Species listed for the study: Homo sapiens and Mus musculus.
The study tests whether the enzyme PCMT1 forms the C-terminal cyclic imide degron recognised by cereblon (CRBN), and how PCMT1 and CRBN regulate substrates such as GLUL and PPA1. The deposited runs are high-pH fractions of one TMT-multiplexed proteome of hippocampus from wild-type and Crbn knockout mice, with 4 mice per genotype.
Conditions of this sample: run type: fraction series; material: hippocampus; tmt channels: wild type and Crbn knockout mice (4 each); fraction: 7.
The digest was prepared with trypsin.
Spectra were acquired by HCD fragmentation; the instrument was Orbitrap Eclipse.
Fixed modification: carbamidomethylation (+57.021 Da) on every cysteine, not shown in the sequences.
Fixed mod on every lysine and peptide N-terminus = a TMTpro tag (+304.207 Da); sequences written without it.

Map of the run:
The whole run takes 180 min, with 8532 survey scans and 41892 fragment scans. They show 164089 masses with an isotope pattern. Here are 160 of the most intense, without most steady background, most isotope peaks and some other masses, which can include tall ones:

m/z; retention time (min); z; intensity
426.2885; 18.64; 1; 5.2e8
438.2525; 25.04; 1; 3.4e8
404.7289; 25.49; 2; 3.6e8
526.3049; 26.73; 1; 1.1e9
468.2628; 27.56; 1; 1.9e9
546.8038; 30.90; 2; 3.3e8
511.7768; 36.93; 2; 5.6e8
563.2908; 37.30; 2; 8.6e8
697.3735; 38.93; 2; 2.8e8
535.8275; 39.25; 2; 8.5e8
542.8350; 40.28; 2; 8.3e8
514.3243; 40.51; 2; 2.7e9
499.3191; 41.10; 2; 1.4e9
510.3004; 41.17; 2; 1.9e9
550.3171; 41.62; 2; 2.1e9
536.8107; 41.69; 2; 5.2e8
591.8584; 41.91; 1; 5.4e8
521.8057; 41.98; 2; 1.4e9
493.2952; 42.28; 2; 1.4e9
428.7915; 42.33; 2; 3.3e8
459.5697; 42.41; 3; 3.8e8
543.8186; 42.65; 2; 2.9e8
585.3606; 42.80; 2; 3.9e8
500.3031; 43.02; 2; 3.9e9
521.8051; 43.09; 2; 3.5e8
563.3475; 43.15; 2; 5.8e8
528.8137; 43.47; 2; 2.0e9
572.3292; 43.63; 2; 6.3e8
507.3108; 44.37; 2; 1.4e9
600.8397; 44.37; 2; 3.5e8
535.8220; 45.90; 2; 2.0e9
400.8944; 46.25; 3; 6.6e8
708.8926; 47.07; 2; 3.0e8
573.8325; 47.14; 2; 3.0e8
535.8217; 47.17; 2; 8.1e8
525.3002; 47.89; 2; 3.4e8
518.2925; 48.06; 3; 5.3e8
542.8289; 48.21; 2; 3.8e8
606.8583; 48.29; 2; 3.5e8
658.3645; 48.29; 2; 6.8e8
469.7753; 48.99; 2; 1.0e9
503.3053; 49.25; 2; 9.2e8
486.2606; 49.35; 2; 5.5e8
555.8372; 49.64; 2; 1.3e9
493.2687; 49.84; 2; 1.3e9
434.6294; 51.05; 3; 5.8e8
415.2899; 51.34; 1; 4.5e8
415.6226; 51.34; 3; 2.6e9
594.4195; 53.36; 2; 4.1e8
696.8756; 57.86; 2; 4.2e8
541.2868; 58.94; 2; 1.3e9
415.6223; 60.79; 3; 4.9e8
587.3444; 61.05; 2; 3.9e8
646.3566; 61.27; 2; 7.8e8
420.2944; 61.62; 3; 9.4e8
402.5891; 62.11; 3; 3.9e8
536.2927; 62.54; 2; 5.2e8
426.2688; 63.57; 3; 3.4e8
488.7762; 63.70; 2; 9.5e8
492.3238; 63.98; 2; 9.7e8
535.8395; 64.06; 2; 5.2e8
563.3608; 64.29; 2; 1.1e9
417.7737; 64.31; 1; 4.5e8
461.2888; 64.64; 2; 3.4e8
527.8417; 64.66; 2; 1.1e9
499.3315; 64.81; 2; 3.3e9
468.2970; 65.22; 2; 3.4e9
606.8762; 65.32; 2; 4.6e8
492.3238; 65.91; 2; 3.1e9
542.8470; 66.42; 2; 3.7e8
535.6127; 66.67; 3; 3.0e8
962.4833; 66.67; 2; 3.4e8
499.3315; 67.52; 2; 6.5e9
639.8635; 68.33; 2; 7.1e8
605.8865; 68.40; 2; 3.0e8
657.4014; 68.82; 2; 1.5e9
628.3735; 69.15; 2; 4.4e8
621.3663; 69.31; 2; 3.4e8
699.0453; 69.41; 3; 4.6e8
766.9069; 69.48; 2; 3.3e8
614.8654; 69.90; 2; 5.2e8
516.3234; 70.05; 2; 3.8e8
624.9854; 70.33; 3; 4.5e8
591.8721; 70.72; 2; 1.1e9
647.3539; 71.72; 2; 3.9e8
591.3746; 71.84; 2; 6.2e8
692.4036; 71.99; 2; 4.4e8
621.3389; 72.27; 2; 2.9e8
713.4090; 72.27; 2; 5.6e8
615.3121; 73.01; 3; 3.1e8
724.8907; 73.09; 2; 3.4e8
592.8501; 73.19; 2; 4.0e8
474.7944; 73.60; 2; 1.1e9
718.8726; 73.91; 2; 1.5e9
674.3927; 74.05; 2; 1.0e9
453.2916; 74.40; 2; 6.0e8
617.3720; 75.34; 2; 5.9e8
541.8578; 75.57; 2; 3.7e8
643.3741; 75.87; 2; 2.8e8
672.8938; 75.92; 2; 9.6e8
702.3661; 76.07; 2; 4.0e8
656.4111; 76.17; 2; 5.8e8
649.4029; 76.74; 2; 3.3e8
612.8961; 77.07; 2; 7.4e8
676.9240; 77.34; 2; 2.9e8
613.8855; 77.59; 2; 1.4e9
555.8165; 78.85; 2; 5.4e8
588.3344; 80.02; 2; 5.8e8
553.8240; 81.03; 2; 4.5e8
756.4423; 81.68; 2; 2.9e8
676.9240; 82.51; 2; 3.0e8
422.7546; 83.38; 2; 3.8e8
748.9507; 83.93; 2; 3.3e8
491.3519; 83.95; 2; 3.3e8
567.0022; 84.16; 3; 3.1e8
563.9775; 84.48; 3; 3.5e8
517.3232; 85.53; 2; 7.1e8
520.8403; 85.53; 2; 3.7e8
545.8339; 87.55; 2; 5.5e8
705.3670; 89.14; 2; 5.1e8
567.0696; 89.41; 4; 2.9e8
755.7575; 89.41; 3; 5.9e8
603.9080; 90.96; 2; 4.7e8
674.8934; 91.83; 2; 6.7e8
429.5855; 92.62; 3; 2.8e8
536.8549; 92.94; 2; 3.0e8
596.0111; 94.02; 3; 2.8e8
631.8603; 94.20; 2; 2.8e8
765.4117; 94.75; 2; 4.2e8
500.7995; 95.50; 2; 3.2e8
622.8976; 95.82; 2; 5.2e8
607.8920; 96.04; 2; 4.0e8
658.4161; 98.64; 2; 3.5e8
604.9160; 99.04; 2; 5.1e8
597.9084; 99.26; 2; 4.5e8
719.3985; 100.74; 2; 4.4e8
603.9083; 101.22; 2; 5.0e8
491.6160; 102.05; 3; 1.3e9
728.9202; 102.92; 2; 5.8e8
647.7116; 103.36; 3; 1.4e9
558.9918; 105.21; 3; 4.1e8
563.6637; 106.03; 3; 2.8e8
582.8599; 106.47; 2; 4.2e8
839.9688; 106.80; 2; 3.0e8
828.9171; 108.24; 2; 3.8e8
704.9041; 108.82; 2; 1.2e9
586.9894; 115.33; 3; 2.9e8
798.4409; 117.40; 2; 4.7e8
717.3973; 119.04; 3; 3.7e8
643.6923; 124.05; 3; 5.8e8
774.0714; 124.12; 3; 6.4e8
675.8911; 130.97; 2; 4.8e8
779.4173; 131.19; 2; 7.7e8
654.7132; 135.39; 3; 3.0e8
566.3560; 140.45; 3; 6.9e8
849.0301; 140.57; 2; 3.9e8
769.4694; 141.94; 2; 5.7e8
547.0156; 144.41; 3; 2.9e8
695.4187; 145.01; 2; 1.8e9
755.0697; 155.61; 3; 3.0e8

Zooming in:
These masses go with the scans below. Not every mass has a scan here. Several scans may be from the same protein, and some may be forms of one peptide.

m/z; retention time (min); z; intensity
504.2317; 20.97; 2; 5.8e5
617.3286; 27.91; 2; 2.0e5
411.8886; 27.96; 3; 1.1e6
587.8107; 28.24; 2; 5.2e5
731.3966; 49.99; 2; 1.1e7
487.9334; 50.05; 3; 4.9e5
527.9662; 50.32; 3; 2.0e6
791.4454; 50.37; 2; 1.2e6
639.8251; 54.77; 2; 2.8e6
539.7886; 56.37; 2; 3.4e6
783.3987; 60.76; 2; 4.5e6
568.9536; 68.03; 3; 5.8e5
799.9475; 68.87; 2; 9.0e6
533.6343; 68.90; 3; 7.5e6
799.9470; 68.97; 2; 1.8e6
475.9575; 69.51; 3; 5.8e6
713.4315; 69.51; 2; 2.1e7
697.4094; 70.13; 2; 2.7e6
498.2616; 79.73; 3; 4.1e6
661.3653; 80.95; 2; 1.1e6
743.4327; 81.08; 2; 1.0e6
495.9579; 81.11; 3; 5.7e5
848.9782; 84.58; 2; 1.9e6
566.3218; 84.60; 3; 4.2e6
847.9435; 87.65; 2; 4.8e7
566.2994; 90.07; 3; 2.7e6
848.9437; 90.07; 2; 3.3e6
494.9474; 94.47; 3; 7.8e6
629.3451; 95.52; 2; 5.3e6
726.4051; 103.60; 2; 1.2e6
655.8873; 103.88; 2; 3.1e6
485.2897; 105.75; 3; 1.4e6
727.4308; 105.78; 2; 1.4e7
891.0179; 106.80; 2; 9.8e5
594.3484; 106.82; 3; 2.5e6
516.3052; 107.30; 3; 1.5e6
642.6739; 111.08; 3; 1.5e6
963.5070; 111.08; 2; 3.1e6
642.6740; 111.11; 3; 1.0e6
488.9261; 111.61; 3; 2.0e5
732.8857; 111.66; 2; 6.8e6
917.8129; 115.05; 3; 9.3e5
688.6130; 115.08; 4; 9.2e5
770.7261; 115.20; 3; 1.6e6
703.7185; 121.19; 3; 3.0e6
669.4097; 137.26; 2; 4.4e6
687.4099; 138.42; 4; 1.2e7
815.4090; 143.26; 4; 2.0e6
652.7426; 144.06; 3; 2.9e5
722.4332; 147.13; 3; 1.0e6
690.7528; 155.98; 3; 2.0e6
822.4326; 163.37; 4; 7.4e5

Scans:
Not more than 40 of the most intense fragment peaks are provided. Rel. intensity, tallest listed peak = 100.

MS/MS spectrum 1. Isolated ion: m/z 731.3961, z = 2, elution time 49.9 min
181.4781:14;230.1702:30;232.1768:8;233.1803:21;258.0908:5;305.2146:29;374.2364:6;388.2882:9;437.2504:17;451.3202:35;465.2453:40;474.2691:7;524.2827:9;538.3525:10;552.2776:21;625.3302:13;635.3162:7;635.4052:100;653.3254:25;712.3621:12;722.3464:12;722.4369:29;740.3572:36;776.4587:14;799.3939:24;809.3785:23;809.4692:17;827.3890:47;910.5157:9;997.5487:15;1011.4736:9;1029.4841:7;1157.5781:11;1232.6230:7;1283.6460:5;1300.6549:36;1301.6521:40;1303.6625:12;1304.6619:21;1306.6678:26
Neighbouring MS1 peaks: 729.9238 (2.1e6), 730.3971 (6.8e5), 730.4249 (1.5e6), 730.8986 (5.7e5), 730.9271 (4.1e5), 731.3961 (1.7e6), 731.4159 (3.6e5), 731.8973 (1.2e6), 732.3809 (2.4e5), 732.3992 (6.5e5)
Ions assigned: 305.21: whole tag | 437.25: a1 | 451.32: y1 | 465.25: b1 | 524.28: a2 | 538.35: y2 | 552.28: b2 | 625.33: a3 | 635.32: b3-H2O | 635.41: y3 | 653.33: b3 | 712.36: a4 | 722.35: b4-H2O | 722.44: y4 | 740.36: b4 | 799.39: a5 | 809.38: b5-H2O | 809.47: y5 | 827.39: b5 | 910.52: y6 | 997.55: y7 | 1011.47: b7
Matches: {"CSTSSPSK": "very high, 99%"}

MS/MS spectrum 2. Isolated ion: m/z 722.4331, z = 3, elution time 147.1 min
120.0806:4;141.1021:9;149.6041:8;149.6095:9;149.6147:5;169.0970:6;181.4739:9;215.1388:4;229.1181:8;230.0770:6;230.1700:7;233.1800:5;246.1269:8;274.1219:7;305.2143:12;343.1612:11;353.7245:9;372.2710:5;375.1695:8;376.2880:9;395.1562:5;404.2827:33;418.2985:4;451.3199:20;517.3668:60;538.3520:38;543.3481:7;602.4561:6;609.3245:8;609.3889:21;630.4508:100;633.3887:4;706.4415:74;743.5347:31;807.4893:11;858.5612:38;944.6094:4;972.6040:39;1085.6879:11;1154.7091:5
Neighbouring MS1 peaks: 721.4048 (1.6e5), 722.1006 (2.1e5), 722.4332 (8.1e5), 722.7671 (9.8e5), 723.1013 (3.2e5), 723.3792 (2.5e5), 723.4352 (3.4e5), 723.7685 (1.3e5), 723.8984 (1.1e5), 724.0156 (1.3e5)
Ions assigned: 141.10: internal PA-CO | 169.10: internal PA | 215.14: internal LT | 229.12: internal ID | 230.08: internal DN | 246.13: internal LC-CO | 274.12: internal LC | 305.21: whole tag | 343.16: internal IDN | 353.72: y4++ | 375.17: internal CLT | 376.29: a1 | 404.28: b1 | 451.32: y1 | 517.37: b2 | 538.35: y2 | 602.46: a3 | 609.39: y3 | 630.45: b3 | 706.44: y4 | 743.53: b4 | 807.49: y5 | 858.56: b5 | 944.61: a6 | 972.60: b6 | 1085.69: b7
Matches: {"VLIIDNLCLTPASK": "very high, 99%"}

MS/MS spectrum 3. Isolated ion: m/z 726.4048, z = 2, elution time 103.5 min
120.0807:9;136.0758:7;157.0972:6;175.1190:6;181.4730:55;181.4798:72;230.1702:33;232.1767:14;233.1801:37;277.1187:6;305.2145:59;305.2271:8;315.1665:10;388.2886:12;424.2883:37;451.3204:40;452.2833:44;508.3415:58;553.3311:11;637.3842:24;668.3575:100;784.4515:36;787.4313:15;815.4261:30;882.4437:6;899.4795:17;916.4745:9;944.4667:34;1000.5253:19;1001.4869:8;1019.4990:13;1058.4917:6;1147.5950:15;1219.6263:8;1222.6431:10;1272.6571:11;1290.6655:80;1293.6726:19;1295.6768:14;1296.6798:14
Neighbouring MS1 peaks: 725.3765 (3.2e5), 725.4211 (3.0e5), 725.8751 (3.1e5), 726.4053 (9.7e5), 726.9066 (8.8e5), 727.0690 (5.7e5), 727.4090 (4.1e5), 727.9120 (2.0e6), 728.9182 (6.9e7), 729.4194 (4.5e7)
Ions assigned: 120.08: immonium F | 277.12: internal FE | 305.21: whole tag | 424.29: a1 | 451.32: y1 | 452.28: b1 | 508.34: y2 | 553.33: b2 | 637.38: y3 | 668.36: b3 | 784.45: y4 | 787.43: a4 | 815.43: b4 | 899.48: y5 | 916.47: a5 | 944.47: b5 | 1000.53: y6 | 1001.49: b6
Matches: {"FTDFEGK": "very high, 99%"}

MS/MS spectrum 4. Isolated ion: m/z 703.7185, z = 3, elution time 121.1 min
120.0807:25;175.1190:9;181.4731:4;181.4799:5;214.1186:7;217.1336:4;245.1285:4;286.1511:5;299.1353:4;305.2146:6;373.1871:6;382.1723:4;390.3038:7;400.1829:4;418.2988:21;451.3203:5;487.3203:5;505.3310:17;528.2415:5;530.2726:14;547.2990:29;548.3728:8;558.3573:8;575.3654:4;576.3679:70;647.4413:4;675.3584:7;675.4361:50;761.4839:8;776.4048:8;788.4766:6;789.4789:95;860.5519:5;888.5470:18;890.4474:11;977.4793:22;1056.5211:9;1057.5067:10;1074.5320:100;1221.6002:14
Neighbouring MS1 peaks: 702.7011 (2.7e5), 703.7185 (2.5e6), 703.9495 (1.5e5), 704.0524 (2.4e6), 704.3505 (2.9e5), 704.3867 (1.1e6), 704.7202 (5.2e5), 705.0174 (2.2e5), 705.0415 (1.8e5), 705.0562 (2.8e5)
Ions assigned: 120.08: immonium F | 175.12: y1 | 214.12: internal VN | 217.13: internal FP-CO | 245.13: internal FP | 286.15: y2-NH3 | 299.14: internal PSN | 305.21: whole tag | 373.19: internal QPF | 390.30: a1 | 400.18: internal PSNT | 418.30: b1 | 487.32: b2-H2O | 505.33: b2 | 528.24: internal PSNTQ | 530.27: y4-NH3 | 547.30: y4 | 548.37: a3 | 558.36: b3-H2O | 576.37: b3 | 647.44: a4 | 675.36: y5 | 675.44: b4 | 761.48: a5 | 776.40: y6 | 789.48: b5 | 860.55: a6 | 888.55: b6 | 890.45: y7 | 977.48: y8 | 1056.52: y9-H2O | 1057.51: y9-NH3 | 1074.53: y9 | 1221.60: y10
Matches: {"ISAVNVFPSNTQPFQR": "very high, 99%"}

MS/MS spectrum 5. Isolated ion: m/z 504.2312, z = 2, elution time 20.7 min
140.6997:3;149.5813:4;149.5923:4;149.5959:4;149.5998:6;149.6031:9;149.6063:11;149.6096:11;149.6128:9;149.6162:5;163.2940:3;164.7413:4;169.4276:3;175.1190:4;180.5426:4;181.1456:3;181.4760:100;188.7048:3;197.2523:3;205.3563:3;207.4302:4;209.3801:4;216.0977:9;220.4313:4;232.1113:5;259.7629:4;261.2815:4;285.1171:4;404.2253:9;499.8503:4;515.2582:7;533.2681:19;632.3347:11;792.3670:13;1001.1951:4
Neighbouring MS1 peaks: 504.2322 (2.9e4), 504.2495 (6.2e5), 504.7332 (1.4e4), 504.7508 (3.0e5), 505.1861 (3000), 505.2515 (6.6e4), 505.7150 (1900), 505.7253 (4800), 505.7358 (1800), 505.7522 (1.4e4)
Ions assigned: none
Matches: none found

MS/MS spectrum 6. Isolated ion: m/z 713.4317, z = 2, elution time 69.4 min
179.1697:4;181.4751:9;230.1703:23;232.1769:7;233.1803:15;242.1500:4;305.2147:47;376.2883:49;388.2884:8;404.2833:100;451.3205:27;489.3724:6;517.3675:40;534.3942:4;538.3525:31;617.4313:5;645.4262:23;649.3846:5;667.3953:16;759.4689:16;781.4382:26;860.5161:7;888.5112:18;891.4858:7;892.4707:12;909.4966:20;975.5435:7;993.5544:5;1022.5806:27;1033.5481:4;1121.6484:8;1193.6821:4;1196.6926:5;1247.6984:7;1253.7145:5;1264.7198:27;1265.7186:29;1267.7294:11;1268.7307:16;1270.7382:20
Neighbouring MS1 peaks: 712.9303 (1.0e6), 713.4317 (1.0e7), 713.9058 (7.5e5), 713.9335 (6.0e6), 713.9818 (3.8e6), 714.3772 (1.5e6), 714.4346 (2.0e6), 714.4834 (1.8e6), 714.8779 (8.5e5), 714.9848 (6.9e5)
Ions assigned: 242.15: internal IQ | 305.21: whole tag | 376.29: a1 | 404.28: b1 | 451.32: y1 | 489.37: a2 | 517.37: b2 | 538.35: y2 | 617.43: a3 | 645.43: b3 | 649.38: y3-H2O | 667.40: y3 | 759.47: b4 | 781.44: y4 | 860.52: a5 | 888.51: b5 | 891.49: y5-H2O | 892.47: y5-NH3 | 909.50: y5 | 975.54: b6 | 1022.58: y6
Matches: {"VIQNESK": "very high, 99%"}

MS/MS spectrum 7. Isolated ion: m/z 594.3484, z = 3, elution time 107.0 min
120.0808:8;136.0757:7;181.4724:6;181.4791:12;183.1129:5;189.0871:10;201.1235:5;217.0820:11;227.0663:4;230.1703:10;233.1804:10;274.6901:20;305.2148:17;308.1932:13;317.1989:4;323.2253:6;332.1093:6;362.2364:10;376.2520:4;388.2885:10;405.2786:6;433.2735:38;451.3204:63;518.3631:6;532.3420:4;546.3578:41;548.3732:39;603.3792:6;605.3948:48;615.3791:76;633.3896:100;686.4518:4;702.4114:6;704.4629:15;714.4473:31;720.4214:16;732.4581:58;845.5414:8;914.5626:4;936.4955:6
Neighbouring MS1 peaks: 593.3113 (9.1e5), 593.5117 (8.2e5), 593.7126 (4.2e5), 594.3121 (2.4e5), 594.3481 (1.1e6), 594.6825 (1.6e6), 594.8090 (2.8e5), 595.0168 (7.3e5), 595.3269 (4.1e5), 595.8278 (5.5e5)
Ions assigned: 183.11: internal LS-H2O | 189.09: internal SE-CO | 201.12: internal LS | 217.08: internal SE | 274.69: y2++ | 305.21: whole tag | 332.11: internal SED | 362.24: b1 | 405.28: a2 | 433.27: b2 | 451.32: y1 | 518.36: a3 | 546.36: b3 | 548.37: y2 | 605.39: y3 | 615.38: b4-H2O | 633.39: b4 | 702.41: y4-H2O | 704.46: a5 | 714.45: b5-H2O | 720.42: y4 | 732.46: b5 | 845.54: b6 | 914.56: b7-H2O | 936.50: y6
Matches: {"GALSVISEDGPK": "very high, 99%"}

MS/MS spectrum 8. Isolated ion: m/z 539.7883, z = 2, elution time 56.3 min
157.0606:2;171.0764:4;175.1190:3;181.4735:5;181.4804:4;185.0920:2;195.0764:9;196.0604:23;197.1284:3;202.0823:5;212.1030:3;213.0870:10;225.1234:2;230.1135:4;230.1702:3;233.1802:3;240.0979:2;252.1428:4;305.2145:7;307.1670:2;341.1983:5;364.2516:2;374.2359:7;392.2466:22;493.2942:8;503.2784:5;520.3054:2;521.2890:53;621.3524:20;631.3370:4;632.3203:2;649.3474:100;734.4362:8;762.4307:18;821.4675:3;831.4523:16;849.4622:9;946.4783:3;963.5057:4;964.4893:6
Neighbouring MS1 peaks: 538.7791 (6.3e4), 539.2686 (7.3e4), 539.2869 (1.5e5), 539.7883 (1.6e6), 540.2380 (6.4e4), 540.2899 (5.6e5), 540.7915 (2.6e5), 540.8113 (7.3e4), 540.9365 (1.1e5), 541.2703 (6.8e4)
Ions assigned: 202.08: internal SN | 212.10: y2-H2O | 213.09: y2-NH3 | 230.11: y2 | 305.21: whole tag | 364.25: a1 | 392.25: b1 | 493.29: a2 | 503.28: b2-H2O | 521.29: b2 | 621.35: a3 | 631.34: b3-H2O | 632.32: b3-NH3 | 649.35: b3 | 734.44: a4 | 762.43: b4 | 821.47: a5 | 831.45: b5-H2O | 849.46: b5 | 946.48: b6-NH3 | 963.51: b6
Matches: {"SEQLSNP": "very high, 98%"}

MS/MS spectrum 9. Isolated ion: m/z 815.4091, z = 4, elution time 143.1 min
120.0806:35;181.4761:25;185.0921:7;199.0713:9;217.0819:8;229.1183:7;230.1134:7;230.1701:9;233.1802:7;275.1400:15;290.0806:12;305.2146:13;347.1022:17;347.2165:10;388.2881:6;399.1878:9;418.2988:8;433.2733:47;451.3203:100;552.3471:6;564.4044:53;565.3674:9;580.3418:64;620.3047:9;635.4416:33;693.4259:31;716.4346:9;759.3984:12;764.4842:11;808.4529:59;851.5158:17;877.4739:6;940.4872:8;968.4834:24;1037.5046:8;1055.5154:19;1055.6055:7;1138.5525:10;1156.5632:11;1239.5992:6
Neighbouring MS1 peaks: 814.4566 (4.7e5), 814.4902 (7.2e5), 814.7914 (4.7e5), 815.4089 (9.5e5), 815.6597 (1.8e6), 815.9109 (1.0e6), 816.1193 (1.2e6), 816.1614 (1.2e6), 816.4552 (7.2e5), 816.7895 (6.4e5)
Ions assigned: 120.08: immonium F | 199.07: internal SE-H2O | 217.08: internal SE | 229.12: internal LD | 230.11: internal TQ | 290.08: internal CE | 305.21: whole tag | 347.10: internal CEG | 433.27: b1 | 451.32: y1 | 552.35: a2 | 564.40: y2 | 580.34: b2 | 635.44: y3 | 693.43: b3 | 764.48: y4 | 808.45: b4 | 851.52: y5 | 940.49: a5 | 968.48: b5 | 1037.50: b6-H2O | 1055.52: b6 | 1055.61: y7 | 1138.55: b7-H2O | 1156.56: b7 | 1239.60: b8-H2O
Matches: {"QFLDCSTTQSDLTLCEGFSEALK": "very high, 99%"}

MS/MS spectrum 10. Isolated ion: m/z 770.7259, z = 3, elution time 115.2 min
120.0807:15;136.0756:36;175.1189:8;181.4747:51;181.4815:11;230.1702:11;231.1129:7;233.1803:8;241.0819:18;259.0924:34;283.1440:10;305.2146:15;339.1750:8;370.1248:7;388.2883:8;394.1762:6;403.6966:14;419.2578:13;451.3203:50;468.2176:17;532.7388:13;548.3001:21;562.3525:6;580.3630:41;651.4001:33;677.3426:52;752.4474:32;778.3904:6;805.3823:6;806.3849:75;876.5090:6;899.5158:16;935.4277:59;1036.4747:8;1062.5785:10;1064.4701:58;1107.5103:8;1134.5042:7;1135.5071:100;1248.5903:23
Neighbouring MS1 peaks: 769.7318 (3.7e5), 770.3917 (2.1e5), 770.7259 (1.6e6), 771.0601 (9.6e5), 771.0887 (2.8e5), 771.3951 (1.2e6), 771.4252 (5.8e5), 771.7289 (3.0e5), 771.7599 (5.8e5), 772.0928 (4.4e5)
Ions assigned: 120.08: immonium F | 136.08: immonium Y | 241.08: internal EE-H2O | 259.09: internal EE | 305.21: whole tag | 419.26: b1 | 451.32: y1 | 548.30: b2 | 562.35: y2-H2O | 580.36: y2 | 651.40: y3 | 677.34: b3 | 752.45: y4 | 778.39: a4 | 806.38: b4 | 899.52: y5 | 935.43: b5 | 1036.47: a6 | 1062.58: y6 | 1064.47: b6 | 1107.51: a7 | 1135.51: b7 | 1248.59: b8
Matches: {"NEEEEEAIYFTAEK": "very high, 99%"}

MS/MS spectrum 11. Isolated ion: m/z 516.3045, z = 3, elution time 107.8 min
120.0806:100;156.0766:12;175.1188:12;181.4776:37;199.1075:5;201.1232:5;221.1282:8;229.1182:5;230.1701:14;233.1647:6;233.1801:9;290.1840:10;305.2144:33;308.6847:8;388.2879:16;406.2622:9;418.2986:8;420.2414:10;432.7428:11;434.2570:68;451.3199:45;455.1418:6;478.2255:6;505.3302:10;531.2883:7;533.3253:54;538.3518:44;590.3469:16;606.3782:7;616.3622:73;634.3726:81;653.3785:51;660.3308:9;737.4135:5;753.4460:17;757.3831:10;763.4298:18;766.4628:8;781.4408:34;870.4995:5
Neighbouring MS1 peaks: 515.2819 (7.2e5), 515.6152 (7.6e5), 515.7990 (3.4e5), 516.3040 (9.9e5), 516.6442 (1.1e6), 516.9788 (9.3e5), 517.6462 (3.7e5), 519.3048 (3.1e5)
Ions assigned: 120.08: immonium F | 201.12: internal VT | 229.12: internal LD | 305.21: whole tag | 406.26: a1 | 434.26: b1 | 451.32: y1 | 505.33: a2 | 533.33: b2 | 538.35: y2 | 606.38: a3 | 616.36: b3-H2O | 634.37: b3 | 653.38: y3 | 753.45: a4 | 763.43: b4-H2O | 766.46: y4 | 781.44: b4
Matches: {"EVTFLDSK": "very high, 99%"}

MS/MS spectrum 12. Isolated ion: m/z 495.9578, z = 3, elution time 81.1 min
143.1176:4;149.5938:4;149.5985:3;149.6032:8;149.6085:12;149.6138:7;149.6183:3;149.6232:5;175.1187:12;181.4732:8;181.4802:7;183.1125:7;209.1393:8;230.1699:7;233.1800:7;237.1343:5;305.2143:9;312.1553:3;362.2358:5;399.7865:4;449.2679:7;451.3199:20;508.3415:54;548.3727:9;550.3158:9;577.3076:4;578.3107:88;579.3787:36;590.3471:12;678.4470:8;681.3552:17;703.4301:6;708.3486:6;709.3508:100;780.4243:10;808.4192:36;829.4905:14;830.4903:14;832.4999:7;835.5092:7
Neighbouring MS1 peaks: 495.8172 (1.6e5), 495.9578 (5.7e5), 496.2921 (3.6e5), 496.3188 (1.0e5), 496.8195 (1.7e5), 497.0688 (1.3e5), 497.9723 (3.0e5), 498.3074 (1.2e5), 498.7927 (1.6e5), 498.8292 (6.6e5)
Ions assigned: 305.21: whole tag | 362.24: b1 | 449.27: b2 | 451.32: y1 | 508.34: y2 | 550.32: a3 | 578.31: b3 | 579.38: y3 | 678.45: y4 | 681.36: a4 | 709.35: b4 | 780.42: a5 | 808.42: b5
Matches: {"GSEMVVAGK": "very high, 99%"}

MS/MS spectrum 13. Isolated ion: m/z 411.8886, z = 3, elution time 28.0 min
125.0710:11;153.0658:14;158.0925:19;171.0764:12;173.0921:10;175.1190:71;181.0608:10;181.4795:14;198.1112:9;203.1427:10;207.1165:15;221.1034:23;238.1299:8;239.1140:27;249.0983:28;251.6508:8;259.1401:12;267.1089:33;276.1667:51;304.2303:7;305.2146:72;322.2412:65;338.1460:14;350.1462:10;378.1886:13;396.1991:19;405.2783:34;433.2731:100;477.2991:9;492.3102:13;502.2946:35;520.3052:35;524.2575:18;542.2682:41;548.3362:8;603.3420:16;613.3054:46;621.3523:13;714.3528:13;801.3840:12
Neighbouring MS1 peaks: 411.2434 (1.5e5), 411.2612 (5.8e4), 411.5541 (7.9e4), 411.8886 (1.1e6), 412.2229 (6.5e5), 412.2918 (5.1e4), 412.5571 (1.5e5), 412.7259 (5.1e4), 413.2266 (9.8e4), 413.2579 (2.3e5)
Ions assigned: 158.09: y1-NH3 | 173.09: internal TA | 175.12: y1 | 198.11: y3-H2O++ | 207.12: y3++ | 221.10: internal HT-H2O | 239.11: internal HT | 249.10: internal EH-H2O | 259.14: y2-NH3 | 267.11: internal EH | 276.17: y2 | 305.21: whole tag | 338.15: internal AEH | 396.20: y3-NH3 | 405.28: a1 | 433.27: b1 | 492.31: a2 | 502.29: b2-H2O | 520.31: b2 | 524.26: y4-H2O | 542.27: y4 | 603.34: b3-H2O | 613.31: y5 | 621.35: b3 | 714.35: y6 | 801.38: y7
Matches: {"QSTAEHTR": "very high, 99%"}

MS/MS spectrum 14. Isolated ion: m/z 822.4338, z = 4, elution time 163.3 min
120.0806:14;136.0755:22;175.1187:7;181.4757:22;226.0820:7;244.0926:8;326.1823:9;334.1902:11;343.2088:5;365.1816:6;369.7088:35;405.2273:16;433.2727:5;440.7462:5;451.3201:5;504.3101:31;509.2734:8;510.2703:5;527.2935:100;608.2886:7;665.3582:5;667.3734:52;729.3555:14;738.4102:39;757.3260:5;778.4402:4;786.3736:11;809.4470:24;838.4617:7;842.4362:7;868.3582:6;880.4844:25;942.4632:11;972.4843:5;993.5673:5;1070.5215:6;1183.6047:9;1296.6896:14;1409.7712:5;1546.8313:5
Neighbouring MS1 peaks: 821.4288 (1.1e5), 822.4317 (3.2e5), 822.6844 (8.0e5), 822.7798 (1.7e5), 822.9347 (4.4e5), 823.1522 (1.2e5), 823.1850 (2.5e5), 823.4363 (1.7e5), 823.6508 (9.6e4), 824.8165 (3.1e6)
Ions assigned: 136.08: immonium Y | 175.12: y1 | 244.09: internal QD | 326.18: y3-NH3 | 343.21: y3 | 433.27: b2 | 504.31: b3 | 510.27: y5-NH3 | 527.29: y5 | 667.37: b4 | 738.41: b5 | 786.37: y8 | 809.45: b6 | 880.48: b7 | 942.46: y10 | 993.57: b8 | 1070.52: y11 | 1183.60: y12 | 1296.69: y13 | 1409.77: y14 | 1546.83: y15
Matches: {"AGAYAAALQGYQDGVHILLQGVSGDPSPAR": "very high, 99%"}

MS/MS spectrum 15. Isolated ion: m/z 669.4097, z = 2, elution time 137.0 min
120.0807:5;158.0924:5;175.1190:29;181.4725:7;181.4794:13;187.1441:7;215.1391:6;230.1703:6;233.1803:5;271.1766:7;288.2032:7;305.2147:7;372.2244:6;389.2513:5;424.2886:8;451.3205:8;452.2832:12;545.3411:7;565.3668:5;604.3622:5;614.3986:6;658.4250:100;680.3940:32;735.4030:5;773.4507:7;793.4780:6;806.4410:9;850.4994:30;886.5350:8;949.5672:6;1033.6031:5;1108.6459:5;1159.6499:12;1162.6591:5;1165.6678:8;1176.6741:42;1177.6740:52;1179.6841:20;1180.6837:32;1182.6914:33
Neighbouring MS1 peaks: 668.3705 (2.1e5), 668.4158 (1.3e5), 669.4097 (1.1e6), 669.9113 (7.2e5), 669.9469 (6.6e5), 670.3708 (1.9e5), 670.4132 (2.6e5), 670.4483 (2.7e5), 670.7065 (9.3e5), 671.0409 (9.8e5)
Ions assigned: 120.08: immonium F | 158.09: y1-NH3 | 175.12: y1 | 187.14: internal TL-CO | 215.14: internal TL | 271.18: y2-NH3 | 288.20: y2 | 305.21: whole tag | 372.22: y3-NH3 | 389.25: y3 | 424.29: a1 | 452.28: b1 | 545.34: y5 | 565.37: b2 | 658.43: y6 | 680.39: b3 | 773.45: y7 | 793.48: b4 | 850.50: b5 | 886.54: y8 | 949.57: b6
Matches: {"FLDLGVTLR": "very high, 99%"}

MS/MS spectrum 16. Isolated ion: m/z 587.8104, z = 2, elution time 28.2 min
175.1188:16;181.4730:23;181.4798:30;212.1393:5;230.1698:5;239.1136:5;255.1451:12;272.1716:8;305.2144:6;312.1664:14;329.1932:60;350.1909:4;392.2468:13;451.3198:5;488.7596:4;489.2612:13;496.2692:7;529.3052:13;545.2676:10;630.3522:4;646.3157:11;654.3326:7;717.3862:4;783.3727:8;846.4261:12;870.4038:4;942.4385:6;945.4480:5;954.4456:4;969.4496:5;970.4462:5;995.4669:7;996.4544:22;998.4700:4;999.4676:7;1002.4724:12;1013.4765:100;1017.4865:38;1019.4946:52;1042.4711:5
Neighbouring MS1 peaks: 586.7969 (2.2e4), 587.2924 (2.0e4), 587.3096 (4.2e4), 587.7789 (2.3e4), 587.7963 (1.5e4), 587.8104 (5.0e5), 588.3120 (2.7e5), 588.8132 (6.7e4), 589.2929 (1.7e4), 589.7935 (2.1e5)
Ions assigned: 175.12: y1 | 255.15: y2-NH3 | 272.17: y2 | 305.21: whole tag | 312.17: y3-NH3 | 329.19: y3 | 350.19: b4-H2O++ | 392.25: b1 | 529.31: b2 | 545.27: y5 | 630.35: b3 | 646.32: y6 | 717.39: b4 | 783.37: y7 | 846.43: b5
Matches: {"SHTSEGPR": "very high, 99%"}

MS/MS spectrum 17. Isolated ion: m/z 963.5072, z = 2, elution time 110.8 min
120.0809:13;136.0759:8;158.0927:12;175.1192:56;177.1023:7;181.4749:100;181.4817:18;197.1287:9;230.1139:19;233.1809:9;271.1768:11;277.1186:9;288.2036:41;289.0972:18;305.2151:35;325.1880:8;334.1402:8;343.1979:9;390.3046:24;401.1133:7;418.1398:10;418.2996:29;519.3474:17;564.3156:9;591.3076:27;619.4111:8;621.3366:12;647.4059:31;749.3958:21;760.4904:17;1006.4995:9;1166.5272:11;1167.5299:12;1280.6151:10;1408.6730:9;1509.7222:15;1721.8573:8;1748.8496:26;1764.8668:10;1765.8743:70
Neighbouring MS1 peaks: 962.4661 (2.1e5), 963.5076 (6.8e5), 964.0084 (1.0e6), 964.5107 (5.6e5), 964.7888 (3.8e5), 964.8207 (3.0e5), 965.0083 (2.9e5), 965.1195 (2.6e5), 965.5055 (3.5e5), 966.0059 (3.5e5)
Ions assigned: 120.08: immonium F | 158.09: y1-NH3 | 175.12: y1 | 230.11: internal TQ | 271.18: y2-NH3 | 277.12: internal FE | 288.20: y2 | 289.10: internal CQ | 305.22: whole tag | 325.19: internal TQI-H2O | 334.14: internal GFE | 343.20: internal TQI | 390.30: a1 | 418.14: internal CQE | 418.30: b1 | 519.35: b2 | 564.32: y4 | 619.41: a3 | 621.34: y5 | 647.41: b3 | 749.40: y6 | 760.49: b4 | 1006.50: y8 | 1166.53: y9 | 1167.53: y9 isotope
Matches: {"LTQICQEQGFEIR": "very high, 99%"}

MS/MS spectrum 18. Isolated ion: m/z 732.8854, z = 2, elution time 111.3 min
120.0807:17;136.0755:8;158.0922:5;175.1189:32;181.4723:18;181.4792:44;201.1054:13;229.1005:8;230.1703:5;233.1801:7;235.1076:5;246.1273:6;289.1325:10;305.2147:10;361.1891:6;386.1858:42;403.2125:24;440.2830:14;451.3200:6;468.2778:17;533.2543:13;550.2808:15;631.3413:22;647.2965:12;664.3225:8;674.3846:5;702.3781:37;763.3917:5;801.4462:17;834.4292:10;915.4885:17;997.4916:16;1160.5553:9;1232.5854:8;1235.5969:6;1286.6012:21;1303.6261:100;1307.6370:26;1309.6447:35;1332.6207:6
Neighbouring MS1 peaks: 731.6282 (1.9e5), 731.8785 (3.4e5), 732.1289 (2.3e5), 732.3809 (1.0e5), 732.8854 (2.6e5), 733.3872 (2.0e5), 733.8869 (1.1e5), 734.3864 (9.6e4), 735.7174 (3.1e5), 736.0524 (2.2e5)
Ions assigned: 120.08: immonium F | 136.08: immonium Y | 158.09: y1-NH3 | 175.12: y1 | 201.11: internal PM-CO | 229.10: internal PM | 235.11: internal YA | 289.13: y2-NH3 | 305.21: whole tag | 361.19: internal VNF | 386.19: y3-NH3 | 403.21: y3 | 440.28: a1 | 468.28: b1 | 533.25: y4-NH3 | 550.28: y4 | 631.34: b2 | 647.30: y5-NH3 | 664.32: y5 | 674.38: a3 | 702.38: b3 | 763.39: y6 | 801.45: b4 | 834.43: y7 | 915.49: b5 | 997.49: y8
Matches: {"YYAVNFPMR": "very high, 99%"}

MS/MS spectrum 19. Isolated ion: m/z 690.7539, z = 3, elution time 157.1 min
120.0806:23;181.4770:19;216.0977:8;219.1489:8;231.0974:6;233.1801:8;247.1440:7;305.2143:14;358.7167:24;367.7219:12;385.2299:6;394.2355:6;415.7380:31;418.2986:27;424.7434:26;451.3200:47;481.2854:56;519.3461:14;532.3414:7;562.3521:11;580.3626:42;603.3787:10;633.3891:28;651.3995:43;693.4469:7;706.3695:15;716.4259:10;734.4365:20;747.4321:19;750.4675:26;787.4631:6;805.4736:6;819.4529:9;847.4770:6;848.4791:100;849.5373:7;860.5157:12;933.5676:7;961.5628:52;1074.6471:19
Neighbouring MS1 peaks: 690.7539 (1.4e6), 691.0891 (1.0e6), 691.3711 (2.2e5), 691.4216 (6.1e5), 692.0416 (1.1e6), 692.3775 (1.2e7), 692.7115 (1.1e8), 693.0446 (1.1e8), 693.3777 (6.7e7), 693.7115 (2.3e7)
Ions assigned: none
Matches: unknown

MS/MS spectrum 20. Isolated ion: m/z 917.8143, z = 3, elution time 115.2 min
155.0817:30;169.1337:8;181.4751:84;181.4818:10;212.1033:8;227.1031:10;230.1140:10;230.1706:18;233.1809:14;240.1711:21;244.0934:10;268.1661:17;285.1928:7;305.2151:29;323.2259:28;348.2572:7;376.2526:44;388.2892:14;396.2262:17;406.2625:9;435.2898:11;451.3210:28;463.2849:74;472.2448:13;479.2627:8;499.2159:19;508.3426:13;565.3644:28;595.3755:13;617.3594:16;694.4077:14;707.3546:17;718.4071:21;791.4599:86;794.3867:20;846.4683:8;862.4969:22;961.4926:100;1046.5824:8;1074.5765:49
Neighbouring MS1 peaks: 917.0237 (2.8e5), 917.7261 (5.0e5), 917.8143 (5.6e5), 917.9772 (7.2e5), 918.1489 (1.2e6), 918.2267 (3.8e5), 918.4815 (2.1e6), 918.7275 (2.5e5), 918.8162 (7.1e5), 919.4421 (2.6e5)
Ions assigned: 155.08: internal PG | 212.10: internal TQ-H2O | 227.10: internal PE | 230.11: internal TQ | 244.09: internal QD | 268.17: internal LPG | 305.22: whole tag | 348.26: a1 | 376.25: b1 | 396.23: internal PGIQ | 435.29: a2 | 451.32: y1 | 463.28: b2 | 499.22: internal PGTQD | 565.36: y2 | 617.36: b4 | 694.41: y3 | 718.41: b5 | 791.46: y4 | 846.47: b6 | 862.50: y5 | 961.49: b7 | 1046.58: a8 | 1074.58: b8
Matches: {"ASPGTQDLPGIQTGMMAPENK": "very high, 99%"}

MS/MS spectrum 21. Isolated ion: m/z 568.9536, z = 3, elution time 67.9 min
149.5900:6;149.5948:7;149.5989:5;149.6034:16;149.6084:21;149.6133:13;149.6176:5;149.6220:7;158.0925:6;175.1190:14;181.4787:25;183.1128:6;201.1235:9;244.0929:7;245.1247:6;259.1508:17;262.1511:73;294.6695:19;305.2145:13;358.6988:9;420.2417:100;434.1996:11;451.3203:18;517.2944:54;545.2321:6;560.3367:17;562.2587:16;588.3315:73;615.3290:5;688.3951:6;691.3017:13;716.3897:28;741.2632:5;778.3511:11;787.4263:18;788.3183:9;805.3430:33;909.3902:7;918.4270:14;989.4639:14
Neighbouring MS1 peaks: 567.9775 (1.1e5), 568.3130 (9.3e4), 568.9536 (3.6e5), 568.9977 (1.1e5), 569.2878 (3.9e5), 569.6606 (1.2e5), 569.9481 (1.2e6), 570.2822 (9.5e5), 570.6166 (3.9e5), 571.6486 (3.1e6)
Ions assigned: 158.09: y1-NH3 | 175.12: y1 | 244.09: internal NE | 245.12: y2-NH3 | 262.15: y2 | 305.21: whole tag | 420.24: b1 | 434.20: y4 | 517.29: b2 | 545.23: y5-NH3 | 560.34: a3 | 562.26: y5 | 588.33: b3 | 688.40: a4 | 691.30: y6 | 716.39: b4 | 787.43: b5 | 788.32: y7-NH3 | 805.34: y7 | 918.43: y8 | 989.46: y9
Matches: {"DPAQALNEQGDSR": "very high, 99%"}

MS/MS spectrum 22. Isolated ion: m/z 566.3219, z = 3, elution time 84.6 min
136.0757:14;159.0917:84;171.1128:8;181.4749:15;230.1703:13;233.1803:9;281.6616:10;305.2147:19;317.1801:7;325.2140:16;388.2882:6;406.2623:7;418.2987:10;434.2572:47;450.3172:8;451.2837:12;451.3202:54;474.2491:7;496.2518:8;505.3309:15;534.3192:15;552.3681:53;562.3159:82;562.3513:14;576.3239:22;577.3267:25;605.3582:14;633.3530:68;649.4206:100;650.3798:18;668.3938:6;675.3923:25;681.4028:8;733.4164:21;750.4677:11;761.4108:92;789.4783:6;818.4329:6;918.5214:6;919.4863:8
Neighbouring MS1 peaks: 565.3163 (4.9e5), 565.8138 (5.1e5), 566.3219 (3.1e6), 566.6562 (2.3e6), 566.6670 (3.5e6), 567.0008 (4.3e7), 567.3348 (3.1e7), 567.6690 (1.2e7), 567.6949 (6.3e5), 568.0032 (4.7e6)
Ions assigned: 159.09: immonium W | 305.21: whole tag | 325.21: y3++ | 406.26: a1 | 434.26: b1 | 451.32: y1 | 534.32: a2 | 552.37: y2 | 562.32: b2 | 605.36: a3 | 633.35: b3 | 649.42: y3 | 733.42: a4 | 750.47: y4 | 761.41: b4
Matches: {"EQAQWTPTK": "very high, 99%"}

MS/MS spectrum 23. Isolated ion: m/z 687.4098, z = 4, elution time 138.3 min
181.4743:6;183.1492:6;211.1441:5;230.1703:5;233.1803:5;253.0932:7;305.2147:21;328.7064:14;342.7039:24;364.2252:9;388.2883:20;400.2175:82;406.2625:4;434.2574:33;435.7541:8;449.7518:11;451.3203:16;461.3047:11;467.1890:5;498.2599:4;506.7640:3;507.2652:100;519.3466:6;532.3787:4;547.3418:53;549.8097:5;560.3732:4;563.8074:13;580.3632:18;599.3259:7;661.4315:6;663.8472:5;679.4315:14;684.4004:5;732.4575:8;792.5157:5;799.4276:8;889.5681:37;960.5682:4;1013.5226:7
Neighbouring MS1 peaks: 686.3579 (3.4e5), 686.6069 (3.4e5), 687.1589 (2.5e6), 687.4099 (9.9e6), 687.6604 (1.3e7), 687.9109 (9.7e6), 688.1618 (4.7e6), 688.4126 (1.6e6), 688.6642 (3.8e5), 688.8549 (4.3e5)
Ions assigned: 183.15: internal PL-CO | 211.14: internal PL | 253.09: internal HD | 305.21: whole tag | 342.70: b3++ | 400.22: b4++ | 406.26: a1 | 434.26: b1 | 449.75: b5++ | 451.32: y1 | 467.19: internal HDVD | 498.26: b6-H2O++ | 507.27: b6++ | 519.35: a2 | 532.38: internal VK | 547.34: b2 | 563.81: b7++ | 580.36: y2 | 599.33: b8++ | 663.85: b9++ | 679.43: y3 | 684.40: b3 | 732.46: internal AEVK | 792.52: y4 | 799.43: b4 | 889.57: y5 | 1013.52: b6
Matches: {"ELHDVDLAEVKPLVEK": "very high, 99%"}

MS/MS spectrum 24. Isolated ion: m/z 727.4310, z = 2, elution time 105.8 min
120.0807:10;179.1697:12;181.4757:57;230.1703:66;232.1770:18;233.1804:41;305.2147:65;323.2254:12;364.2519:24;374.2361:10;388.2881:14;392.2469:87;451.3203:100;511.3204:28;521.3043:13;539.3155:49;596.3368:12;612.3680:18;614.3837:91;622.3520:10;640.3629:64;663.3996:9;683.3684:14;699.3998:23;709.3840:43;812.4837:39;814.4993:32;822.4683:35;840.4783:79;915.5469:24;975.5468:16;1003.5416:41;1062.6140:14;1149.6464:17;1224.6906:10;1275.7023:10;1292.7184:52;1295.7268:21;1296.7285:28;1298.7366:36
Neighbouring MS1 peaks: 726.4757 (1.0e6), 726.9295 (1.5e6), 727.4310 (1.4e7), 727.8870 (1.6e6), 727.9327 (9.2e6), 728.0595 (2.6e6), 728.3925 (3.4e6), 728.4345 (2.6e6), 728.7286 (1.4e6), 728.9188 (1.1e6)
Ions assigned: 120.08: immonium F | 305.21: whole tag | 364.25: a1 | 392.25: b1 | 451.32: y1 | 511.32: a2 | 521.30: b2-H2O | 539.32: b2 | 612.37: a3 | 614.38: y2 | 622.35: b3-H2O | 640.36: b3 | 709.38: b4-H2O | 812.48: a5 | 814.50: y4 | 822.47: b5-H2O | 840.48: b5 | 915.55: y5 | 975.55: a6 | 1003.54: b6 | 1062.61: y6
Matches: {"SFTSLYK": "very high, 99%"}

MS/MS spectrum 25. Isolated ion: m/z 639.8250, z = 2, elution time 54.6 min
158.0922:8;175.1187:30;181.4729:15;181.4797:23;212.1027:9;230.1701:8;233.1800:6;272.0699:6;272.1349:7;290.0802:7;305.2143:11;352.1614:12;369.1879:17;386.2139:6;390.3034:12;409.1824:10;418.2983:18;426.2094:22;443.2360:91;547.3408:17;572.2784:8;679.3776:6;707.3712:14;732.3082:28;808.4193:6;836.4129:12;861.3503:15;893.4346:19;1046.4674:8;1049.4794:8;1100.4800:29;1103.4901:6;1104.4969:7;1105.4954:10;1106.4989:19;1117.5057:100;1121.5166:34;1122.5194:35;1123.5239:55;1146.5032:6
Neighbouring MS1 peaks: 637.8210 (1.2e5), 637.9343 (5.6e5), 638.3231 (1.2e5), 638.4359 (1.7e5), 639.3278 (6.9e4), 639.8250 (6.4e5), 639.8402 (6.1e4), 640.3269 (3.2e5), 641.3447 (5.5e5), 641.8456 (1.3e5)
Ions assigned: 158.09: y1-NH3 | 175.12: y1 | 212.10: internal PN | 272.07: internal EC-H2O | 272.13: y2-NH3 | 290.08: internal EC | 305.21: whole tag | 369.19: y3-NH3 | 386.21: y3 | 390.30: a1 | 418.30: b1 | 426.21: y4-NH3 | 443.24: y4 | 547.34: b2 | 572.28: y5 | 679.38: a3 | 707.37: b3 | 732.31: y6 | 808.42: a4 | 836.41: b4 | 861.35: y7 | 893.43: b5
Matches: {"IECEGPNR": "very high, 99%"}

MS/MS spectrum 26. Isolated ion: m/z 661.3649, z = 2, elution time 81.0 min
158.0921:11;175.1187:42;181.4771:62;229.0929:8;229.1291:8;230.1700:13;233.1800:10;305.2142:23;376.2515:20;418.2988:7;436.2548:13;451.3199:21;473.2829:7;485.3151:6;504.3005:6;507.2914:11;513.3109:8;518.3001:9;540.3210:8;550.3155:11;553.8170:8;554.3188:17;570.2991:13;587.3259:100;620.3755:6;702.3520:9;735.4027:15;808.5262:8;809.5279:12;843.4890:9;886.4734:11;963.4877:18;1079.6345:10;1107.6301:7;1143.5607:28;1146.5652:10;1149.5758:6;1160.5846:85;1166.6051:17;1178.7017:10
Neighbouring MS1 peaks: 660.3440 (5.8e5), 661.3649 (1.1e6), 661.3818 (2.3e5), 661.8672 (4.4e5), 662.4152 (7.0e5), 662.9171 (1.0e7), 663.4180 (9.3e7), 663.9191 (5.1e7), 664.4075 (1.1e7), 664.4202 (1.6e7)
Ions assigned: 158.09: y1-NH3 | 175.12: y1 | 229.09: internal NGG | 229.13: y2-NH3 | 305.21: whole tag | 436.25: b1 | 473.28: y5 | 507.29: b2 | 570.30: y6-NH3 | 587.33: y6 | 620.38: b3 | 702.35: y7 | 735.40: b4 | 886.47: y9 | 963.49: b7
Matches: {"MALDNGGLAR": "very high, 99%"}

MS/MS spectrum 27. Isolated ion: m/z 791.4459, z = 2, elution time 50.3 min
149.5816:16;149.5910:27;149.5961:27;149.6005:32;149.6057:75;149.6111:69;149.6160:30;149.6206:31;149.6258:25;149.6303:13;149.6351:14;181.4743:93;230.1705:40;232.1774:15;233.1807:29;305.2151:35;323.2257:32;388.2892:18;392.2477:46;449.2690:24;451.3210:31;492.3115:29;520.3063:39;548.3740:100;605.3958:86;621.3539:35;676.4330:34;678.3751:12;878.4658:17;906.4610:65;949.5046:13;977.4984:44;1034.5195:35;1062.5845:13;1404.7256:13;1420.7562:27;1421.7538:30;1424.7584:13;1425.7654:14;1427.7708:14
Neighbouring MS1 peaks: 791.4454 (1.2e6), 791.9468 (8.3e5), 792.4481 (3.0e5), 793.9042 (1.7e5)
Ions assigned: 305.22: whole tag | 392.25: b1 | 449.27: b2 | 451.32: y1 | 492.31: a3 | 520.31: b3 | 548.37: y2 | 605.40: y3 | 621.35: b4 | 676.43: y4 | 678.38: b5 | 878.47: a7 | 906.46: b7 | 949.50: a8 | 977.50: b8 | 1034.52: b9 | 1062.58: y8
Matches: {"SGATGNNAGPK": "very high, 99%"}

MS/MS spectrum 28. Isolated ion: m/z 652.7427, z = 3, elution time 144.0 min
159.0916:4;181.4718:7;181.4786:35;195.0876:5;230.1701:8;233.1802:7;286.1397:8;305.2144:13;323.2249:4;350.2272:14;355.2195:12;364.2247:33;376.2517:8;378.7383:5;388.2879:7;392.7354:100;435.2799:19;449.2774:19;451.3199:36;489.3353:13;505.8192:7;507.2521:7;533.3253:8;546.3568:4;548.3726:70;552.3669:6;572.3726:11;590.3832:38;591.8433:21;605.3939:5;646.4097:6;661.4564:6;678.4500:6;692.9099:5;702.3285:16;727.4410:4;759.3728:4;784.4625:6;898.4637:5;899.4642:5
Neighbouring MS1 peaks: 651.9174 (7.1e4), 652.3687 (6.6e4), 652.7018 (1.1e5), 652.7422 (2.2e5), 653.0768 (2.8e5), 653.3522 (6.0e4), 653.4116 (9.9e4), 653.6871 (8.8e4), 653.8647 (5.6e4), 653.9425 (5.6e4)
Ions assigned: 195.09: internal HG | 286.14: internal IGD | 305.21: whole tag | 355.22: b4-H2O++ | 364.22: b4++ | 376.25: b1 | 392.74: b5++ | 449.28: b6++ | 451.32: y1 | 489.34: b2 | 505.82: b7++ | 548.37: y2 | 572.37: b3-H2O | 590.38: b3 | 591.84: b9++ | 661.46: y3 | 727.44: b4 | 784.46: b5
Matches: {"ALTHGIIGDLLPK": "very high, 99%"}

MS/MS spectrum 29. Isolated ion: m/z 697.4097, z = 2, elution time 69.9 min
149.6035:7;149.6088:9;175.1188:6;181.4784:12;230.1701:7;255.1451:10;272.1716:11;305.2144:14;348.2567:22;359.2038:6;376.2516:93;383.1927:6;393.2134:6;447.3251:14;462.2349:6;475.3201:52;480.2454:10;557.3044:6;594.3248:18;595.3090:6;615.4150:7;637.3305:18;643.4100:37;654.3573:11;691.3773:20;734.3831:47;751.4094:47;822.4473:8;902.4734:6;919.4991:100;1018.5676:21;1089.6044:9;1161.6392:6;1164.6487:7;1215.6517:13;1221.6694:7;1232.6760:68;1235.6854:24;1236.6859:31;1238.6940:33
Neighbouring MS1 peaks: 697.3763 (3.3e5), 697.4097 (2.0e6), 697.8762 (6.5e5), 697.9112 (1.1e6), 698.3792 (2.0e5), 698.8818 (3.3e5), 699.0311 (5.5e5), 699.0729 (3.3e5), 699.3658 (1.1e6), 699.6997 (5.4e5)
Ions assigned: 175.12: y1 | 255.15: y2-NH3 | 272.17: y2 | 305.21: whole tag | 348.26: a1 | 359.20: y3 | 376.25: b1 | 383.19: internal PPTS | 393.21: internal PPPT | 447.33: a2 | 475.32: b2 | 480.25: internal PPPTS | 557.30: y5 | 615.42: a4 | 637.33: y6-NH3 | 643.41: b4 | 654.36: y6 | 734.38: y7-NH3 | 751.41: y7 | 822.45: y8 | 902.47: y9-NH3 | 919.50: y9 | 1018.57: y10
Matches: {"AVPAPPPTSPR": "very high, 99%"}

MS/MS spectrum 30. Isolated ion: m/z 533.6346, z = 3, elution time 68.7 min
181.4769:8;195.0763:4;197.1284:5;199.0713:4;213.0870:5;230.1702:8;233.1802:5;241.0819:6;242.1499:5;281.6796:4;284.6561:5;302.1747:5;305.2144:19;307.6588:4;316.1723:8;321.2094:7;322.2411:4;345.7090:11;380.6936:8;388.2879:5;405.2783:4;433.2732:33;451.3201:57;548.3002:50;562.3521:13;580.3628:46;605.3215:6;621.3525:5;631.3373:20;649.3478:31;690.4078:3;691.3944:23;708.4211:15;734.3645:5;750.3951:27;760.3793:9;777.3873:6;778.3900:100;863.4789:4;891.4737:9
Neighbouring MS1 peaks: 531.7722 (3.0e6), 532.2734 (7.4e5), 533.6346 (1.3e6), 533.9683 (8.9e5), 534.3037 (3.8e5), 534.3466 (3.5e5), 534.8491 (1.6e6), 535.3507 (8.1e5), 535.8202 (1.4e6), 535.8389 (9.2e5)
Ions assigned: 242.15: internal LQ | 281.68: y2-H2O++ | 305.21: whole tag | 345.71: y3-H2O++ | 405.28: a1 | 433.27: b1 | 451.32: y1 | 548.30: b2 | 562.35: y2-H2O | 580.36: y2 | 621.35: a3 | 631.34: b3-H2O | 649.35: b3 | 690.41: y3-H2O | 691.39: y3-NH3 | 708.42: y3 | 750.40: a4 | 760.38: b4-H2O | 778.39: b4 | 863.48: a5 | 891.47: b5
Matches: {"QDTELQEK": "very high, 99%"}

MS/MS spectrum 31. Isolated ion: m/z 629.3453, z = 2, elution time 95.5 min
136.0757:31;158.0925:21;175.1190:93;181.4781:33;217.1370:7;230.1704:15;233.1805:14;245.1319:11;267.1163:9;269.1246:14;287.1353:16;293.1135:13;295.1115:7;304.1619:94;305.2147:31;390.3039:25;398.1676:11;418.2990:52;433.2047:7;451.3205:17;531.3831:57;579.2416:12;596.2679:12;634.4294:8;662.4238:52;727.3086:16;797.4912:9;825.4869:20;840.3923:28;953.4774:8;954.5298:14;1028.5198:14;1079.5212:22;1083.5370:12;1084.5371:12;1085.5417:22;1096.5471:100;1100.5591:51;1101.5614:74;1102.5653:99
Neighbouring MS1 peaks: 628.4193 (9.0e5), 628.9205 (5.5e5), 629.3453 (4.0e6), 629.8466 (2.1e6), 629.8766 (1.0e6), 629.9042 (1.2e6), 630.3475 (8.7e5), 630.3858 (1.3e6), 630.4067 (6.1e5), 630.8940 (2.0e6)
Ions assigned: 136.08: immonium Y | 158.09: y1-NH3 | 175.12: y1 | 217.14: internal LM-CO | 245.13: internal LM | 267.12: internal MY-CO | 287.14: y2-NH3 | 293.11: internal YE | 295.11: internal MY | 304.16: y2 | 305.21: whole tag | 390.30: a1 | 418.30: b1 | 433.20: y3 | 531.38: b2 | 579.24: y4-NH3 | 596.27: y4 | 634.43: a3 | 662.42: b3 | 727.31: y5 | 797.49: a4 | 825.49: b4 | 840.39: y6 | 954.53: b5
Matches: {"ILMYEER": "very high, 99%"}

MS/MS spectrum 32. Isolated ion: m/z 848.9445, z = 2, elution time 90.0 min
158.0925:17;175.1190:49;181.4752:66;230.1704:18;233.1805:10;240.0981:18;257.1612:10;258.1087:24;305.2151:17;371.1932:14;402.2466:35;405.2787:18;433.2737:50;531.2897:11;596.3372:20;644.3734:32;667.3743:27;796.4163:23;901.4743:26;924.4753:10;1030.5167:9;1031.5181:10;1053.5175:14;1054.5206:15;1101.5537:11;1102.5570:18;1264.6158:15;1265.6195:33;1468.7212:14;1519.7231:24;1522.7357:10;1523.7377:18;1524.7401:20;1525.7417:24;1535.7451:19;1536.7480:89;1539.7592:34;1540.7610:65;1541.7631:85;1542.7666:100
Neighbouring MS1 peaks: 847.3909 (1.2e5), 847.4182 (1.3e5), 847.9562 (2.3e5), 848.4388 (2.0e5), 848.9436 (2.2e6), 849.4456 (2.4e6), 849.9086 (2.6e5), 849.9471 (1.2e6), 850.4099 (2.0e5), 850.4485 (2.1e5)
Ions assigned: 158.09: y1-NH3 | 175.12: y1 | 257.16: y2-NH3 | 305.22: whole tag | 371.19: internal QEL | 402.25: y3 | 405.28: a1 | 433.27: b1 | 531.29: y4 | 596.34: b2 | 644.37: y5 | 667.37: b3 | 796.42: b4 | 901.47: y7 | 924.48: b5 | 1030.52: y8 | 1031.52: y8 isotope | 1053.52: b6 | 1054.52: b6 isotope | 1101.55: y9 | 1264.62: y10
Matches: {"QYAEQELEQVR": "very high, 99%"}

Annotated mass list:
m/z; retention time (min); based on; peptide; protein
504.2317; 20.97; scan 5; unassigned; -
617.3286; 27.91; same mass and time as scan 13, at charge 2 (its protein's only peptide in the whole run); QSTAEHTR; Vps72 (rests on one peptide)
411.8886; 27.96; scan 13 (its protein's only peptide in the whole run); QSTAEHTR; Vps72 (rests on one peptide)
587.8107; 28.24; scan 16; SHTSEGPR; Ndrg1
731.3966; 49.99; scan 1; CSTSSPSK; Cep170
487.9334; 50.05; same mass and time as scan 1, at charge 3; CSTSSPSK; Cep170
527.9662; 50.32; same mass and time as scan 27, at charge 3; SGATGNNAGPK; Ndrg1
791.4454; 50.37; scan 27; SGATGNNAGPK; Ndrg1
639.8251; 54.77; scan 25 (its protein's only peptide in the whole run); IECEGPNR; Atp8a2 (rests on one peptide)
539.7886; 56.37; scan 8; SEQLSNP; Hdac2
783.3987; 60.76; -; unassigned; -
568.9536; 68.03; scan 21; DPAQALNEQGDSR; Wdfy3
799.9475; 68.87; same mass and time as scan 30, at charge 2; QDTELQEK; Cep170
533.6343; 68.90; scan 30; QDTELQEK; Cep170
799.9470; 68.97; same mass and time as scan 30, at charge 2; QDTELQEK; Cep170
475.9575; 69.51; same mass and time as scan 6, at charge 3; VIQNESK; Cep170
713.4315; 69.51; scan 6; VIQNESK; Cep170
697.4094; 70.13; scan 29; AVPAPPPTSPR; Htra2
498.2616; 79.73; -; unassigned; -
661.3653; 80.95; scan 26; MALDNGGLAR; Itih4
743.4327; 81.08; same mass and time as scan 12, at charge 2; GSEMVVAGK; Itih4
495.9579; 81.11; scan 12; GSEMVVAGK; Itih4
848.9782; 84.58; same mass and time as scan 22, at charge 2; EQAQWTPTK; Cep170
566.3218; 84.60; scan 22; EQAQWTPTK; Cep170
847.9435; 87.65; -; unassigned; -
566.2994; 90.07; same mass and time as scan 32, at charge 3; QYAEQELEQVR; Stim2
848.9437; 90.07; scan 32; QYAEQELEQVR; Stim2
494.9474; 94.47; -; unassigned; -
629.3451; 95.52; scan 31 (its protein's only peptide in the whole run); ILMYEER; Map2k4 (rests on one peptide)
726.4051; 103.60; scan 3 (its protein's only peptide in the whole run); FTDFEGK; Slc38a3 (rests on one peptide)
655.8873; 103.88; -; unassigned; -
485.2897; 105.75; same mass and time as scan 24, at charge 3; SFTSLYK; Cep170
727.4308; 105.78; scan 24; SFTSLYK; Cep170
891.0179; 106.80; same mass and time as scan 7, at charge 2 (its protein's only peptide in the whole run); GALSVISEDGPK; Fhip2a (rests on one peptide)
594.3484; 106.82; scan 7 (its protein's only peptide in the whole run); GALSVISEDGPK; Fhip2a (rests on one peptide)
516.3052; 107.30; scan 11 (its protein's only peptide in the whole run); EVTFLDSK; Inf2 (rests on one peptide)
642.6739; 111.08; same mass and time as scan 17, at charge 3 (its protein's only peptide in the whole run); LTQICQEQGFEIR; Tmem266 (rests on one peptide)
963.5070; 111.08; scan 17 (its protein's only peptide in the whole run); LTQICQEQGFEIR; Tmem266 (rests on one peptide)
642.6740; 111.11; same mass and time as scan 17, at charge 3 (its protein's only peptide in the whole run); LTQICQEQGFEIR; Tmem266 (rests on one peptide)
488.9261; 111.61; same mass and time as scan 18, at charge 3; YYAVNFPMR; Hdac2
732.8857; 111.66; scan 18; YYAVNFPMR; Hdac2
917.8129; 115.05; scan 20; ASPGTQDLPGIQTGMMAPENK; Cep170
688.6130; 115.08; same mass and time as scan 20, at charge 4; ASPGTQDLPGIQTGMMAPENK; Cep170
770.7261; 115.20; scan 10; NEEEEEAIYFTAEK; Stim2
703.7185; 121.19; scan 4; ISAVNVFPSNTQPFQR; Wdfy3
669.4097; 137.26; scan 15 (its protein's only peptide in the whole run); FLDLGVTLR; Samd14 (rests on one peptide)
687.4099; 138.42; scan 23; ELHDVDLAEVKPLVEK; Ndrg1
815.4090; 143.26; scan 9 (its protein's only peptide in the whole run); QFLDCSTTQSDLTLCEGFSEALK; Chchd10 (rests on one peptide)
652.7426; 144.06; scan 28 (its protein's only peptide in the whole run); ALTHGIIGDLLPK; Trim37 (rests on one peptide)
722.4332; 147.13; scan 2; VLIIDNLCLTPASK; Wdfy3
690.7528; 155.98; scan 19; unassigned; -
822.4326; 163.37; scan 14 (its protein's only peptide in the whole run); AGAYAAALQGYQDGVHILLQGVSGDPSPAR; Snx15 (rests on one peptide)

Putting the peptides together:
- Scans 1, 6, 20, 22, 24 and 30: 6 peptides of Centrosomal protein of 170 kDa (Cep170, Q6A065). These scans cover residues 311-331, 668-675, 747-755, 794-800, 950-956 and 959-966 of its 1588 residues.
- Scans 2, 4 and 21: 3 peptides of WD repeat and FYVE domain-containing protein 3 (Wdfy3, Q6VNB8). These scans cover residues 522-534, 731-746 and 1968-1981 of its 3508 residues.
- Scans 8 and 18: 2 peptides of Histone deacetylase 2 (Hdac2, P70288). These scans cover residues 222-230 and 482-488 of its 488 residues.
- Scans 10 and 32: 2 peptides of Stromal interaction molecule 2 (Stim2, P83093). These scans cover residues 319-329 and 573-586 of its 746 residues.
- Scans 12 and 26: 2 peptides of Inter alpha-trypsin inhibitor, heavy chain 4 (Itih4, A6X935). These scans cover residues 429-438 and 488-496 of its 942 residues.
- Scans 16, 23 and 27: 3 peptides of Protein NDRG1 (Ndrg1, Q62433). These scans cover residues 4-19, 344-351 and 378-388 of its 394 residues.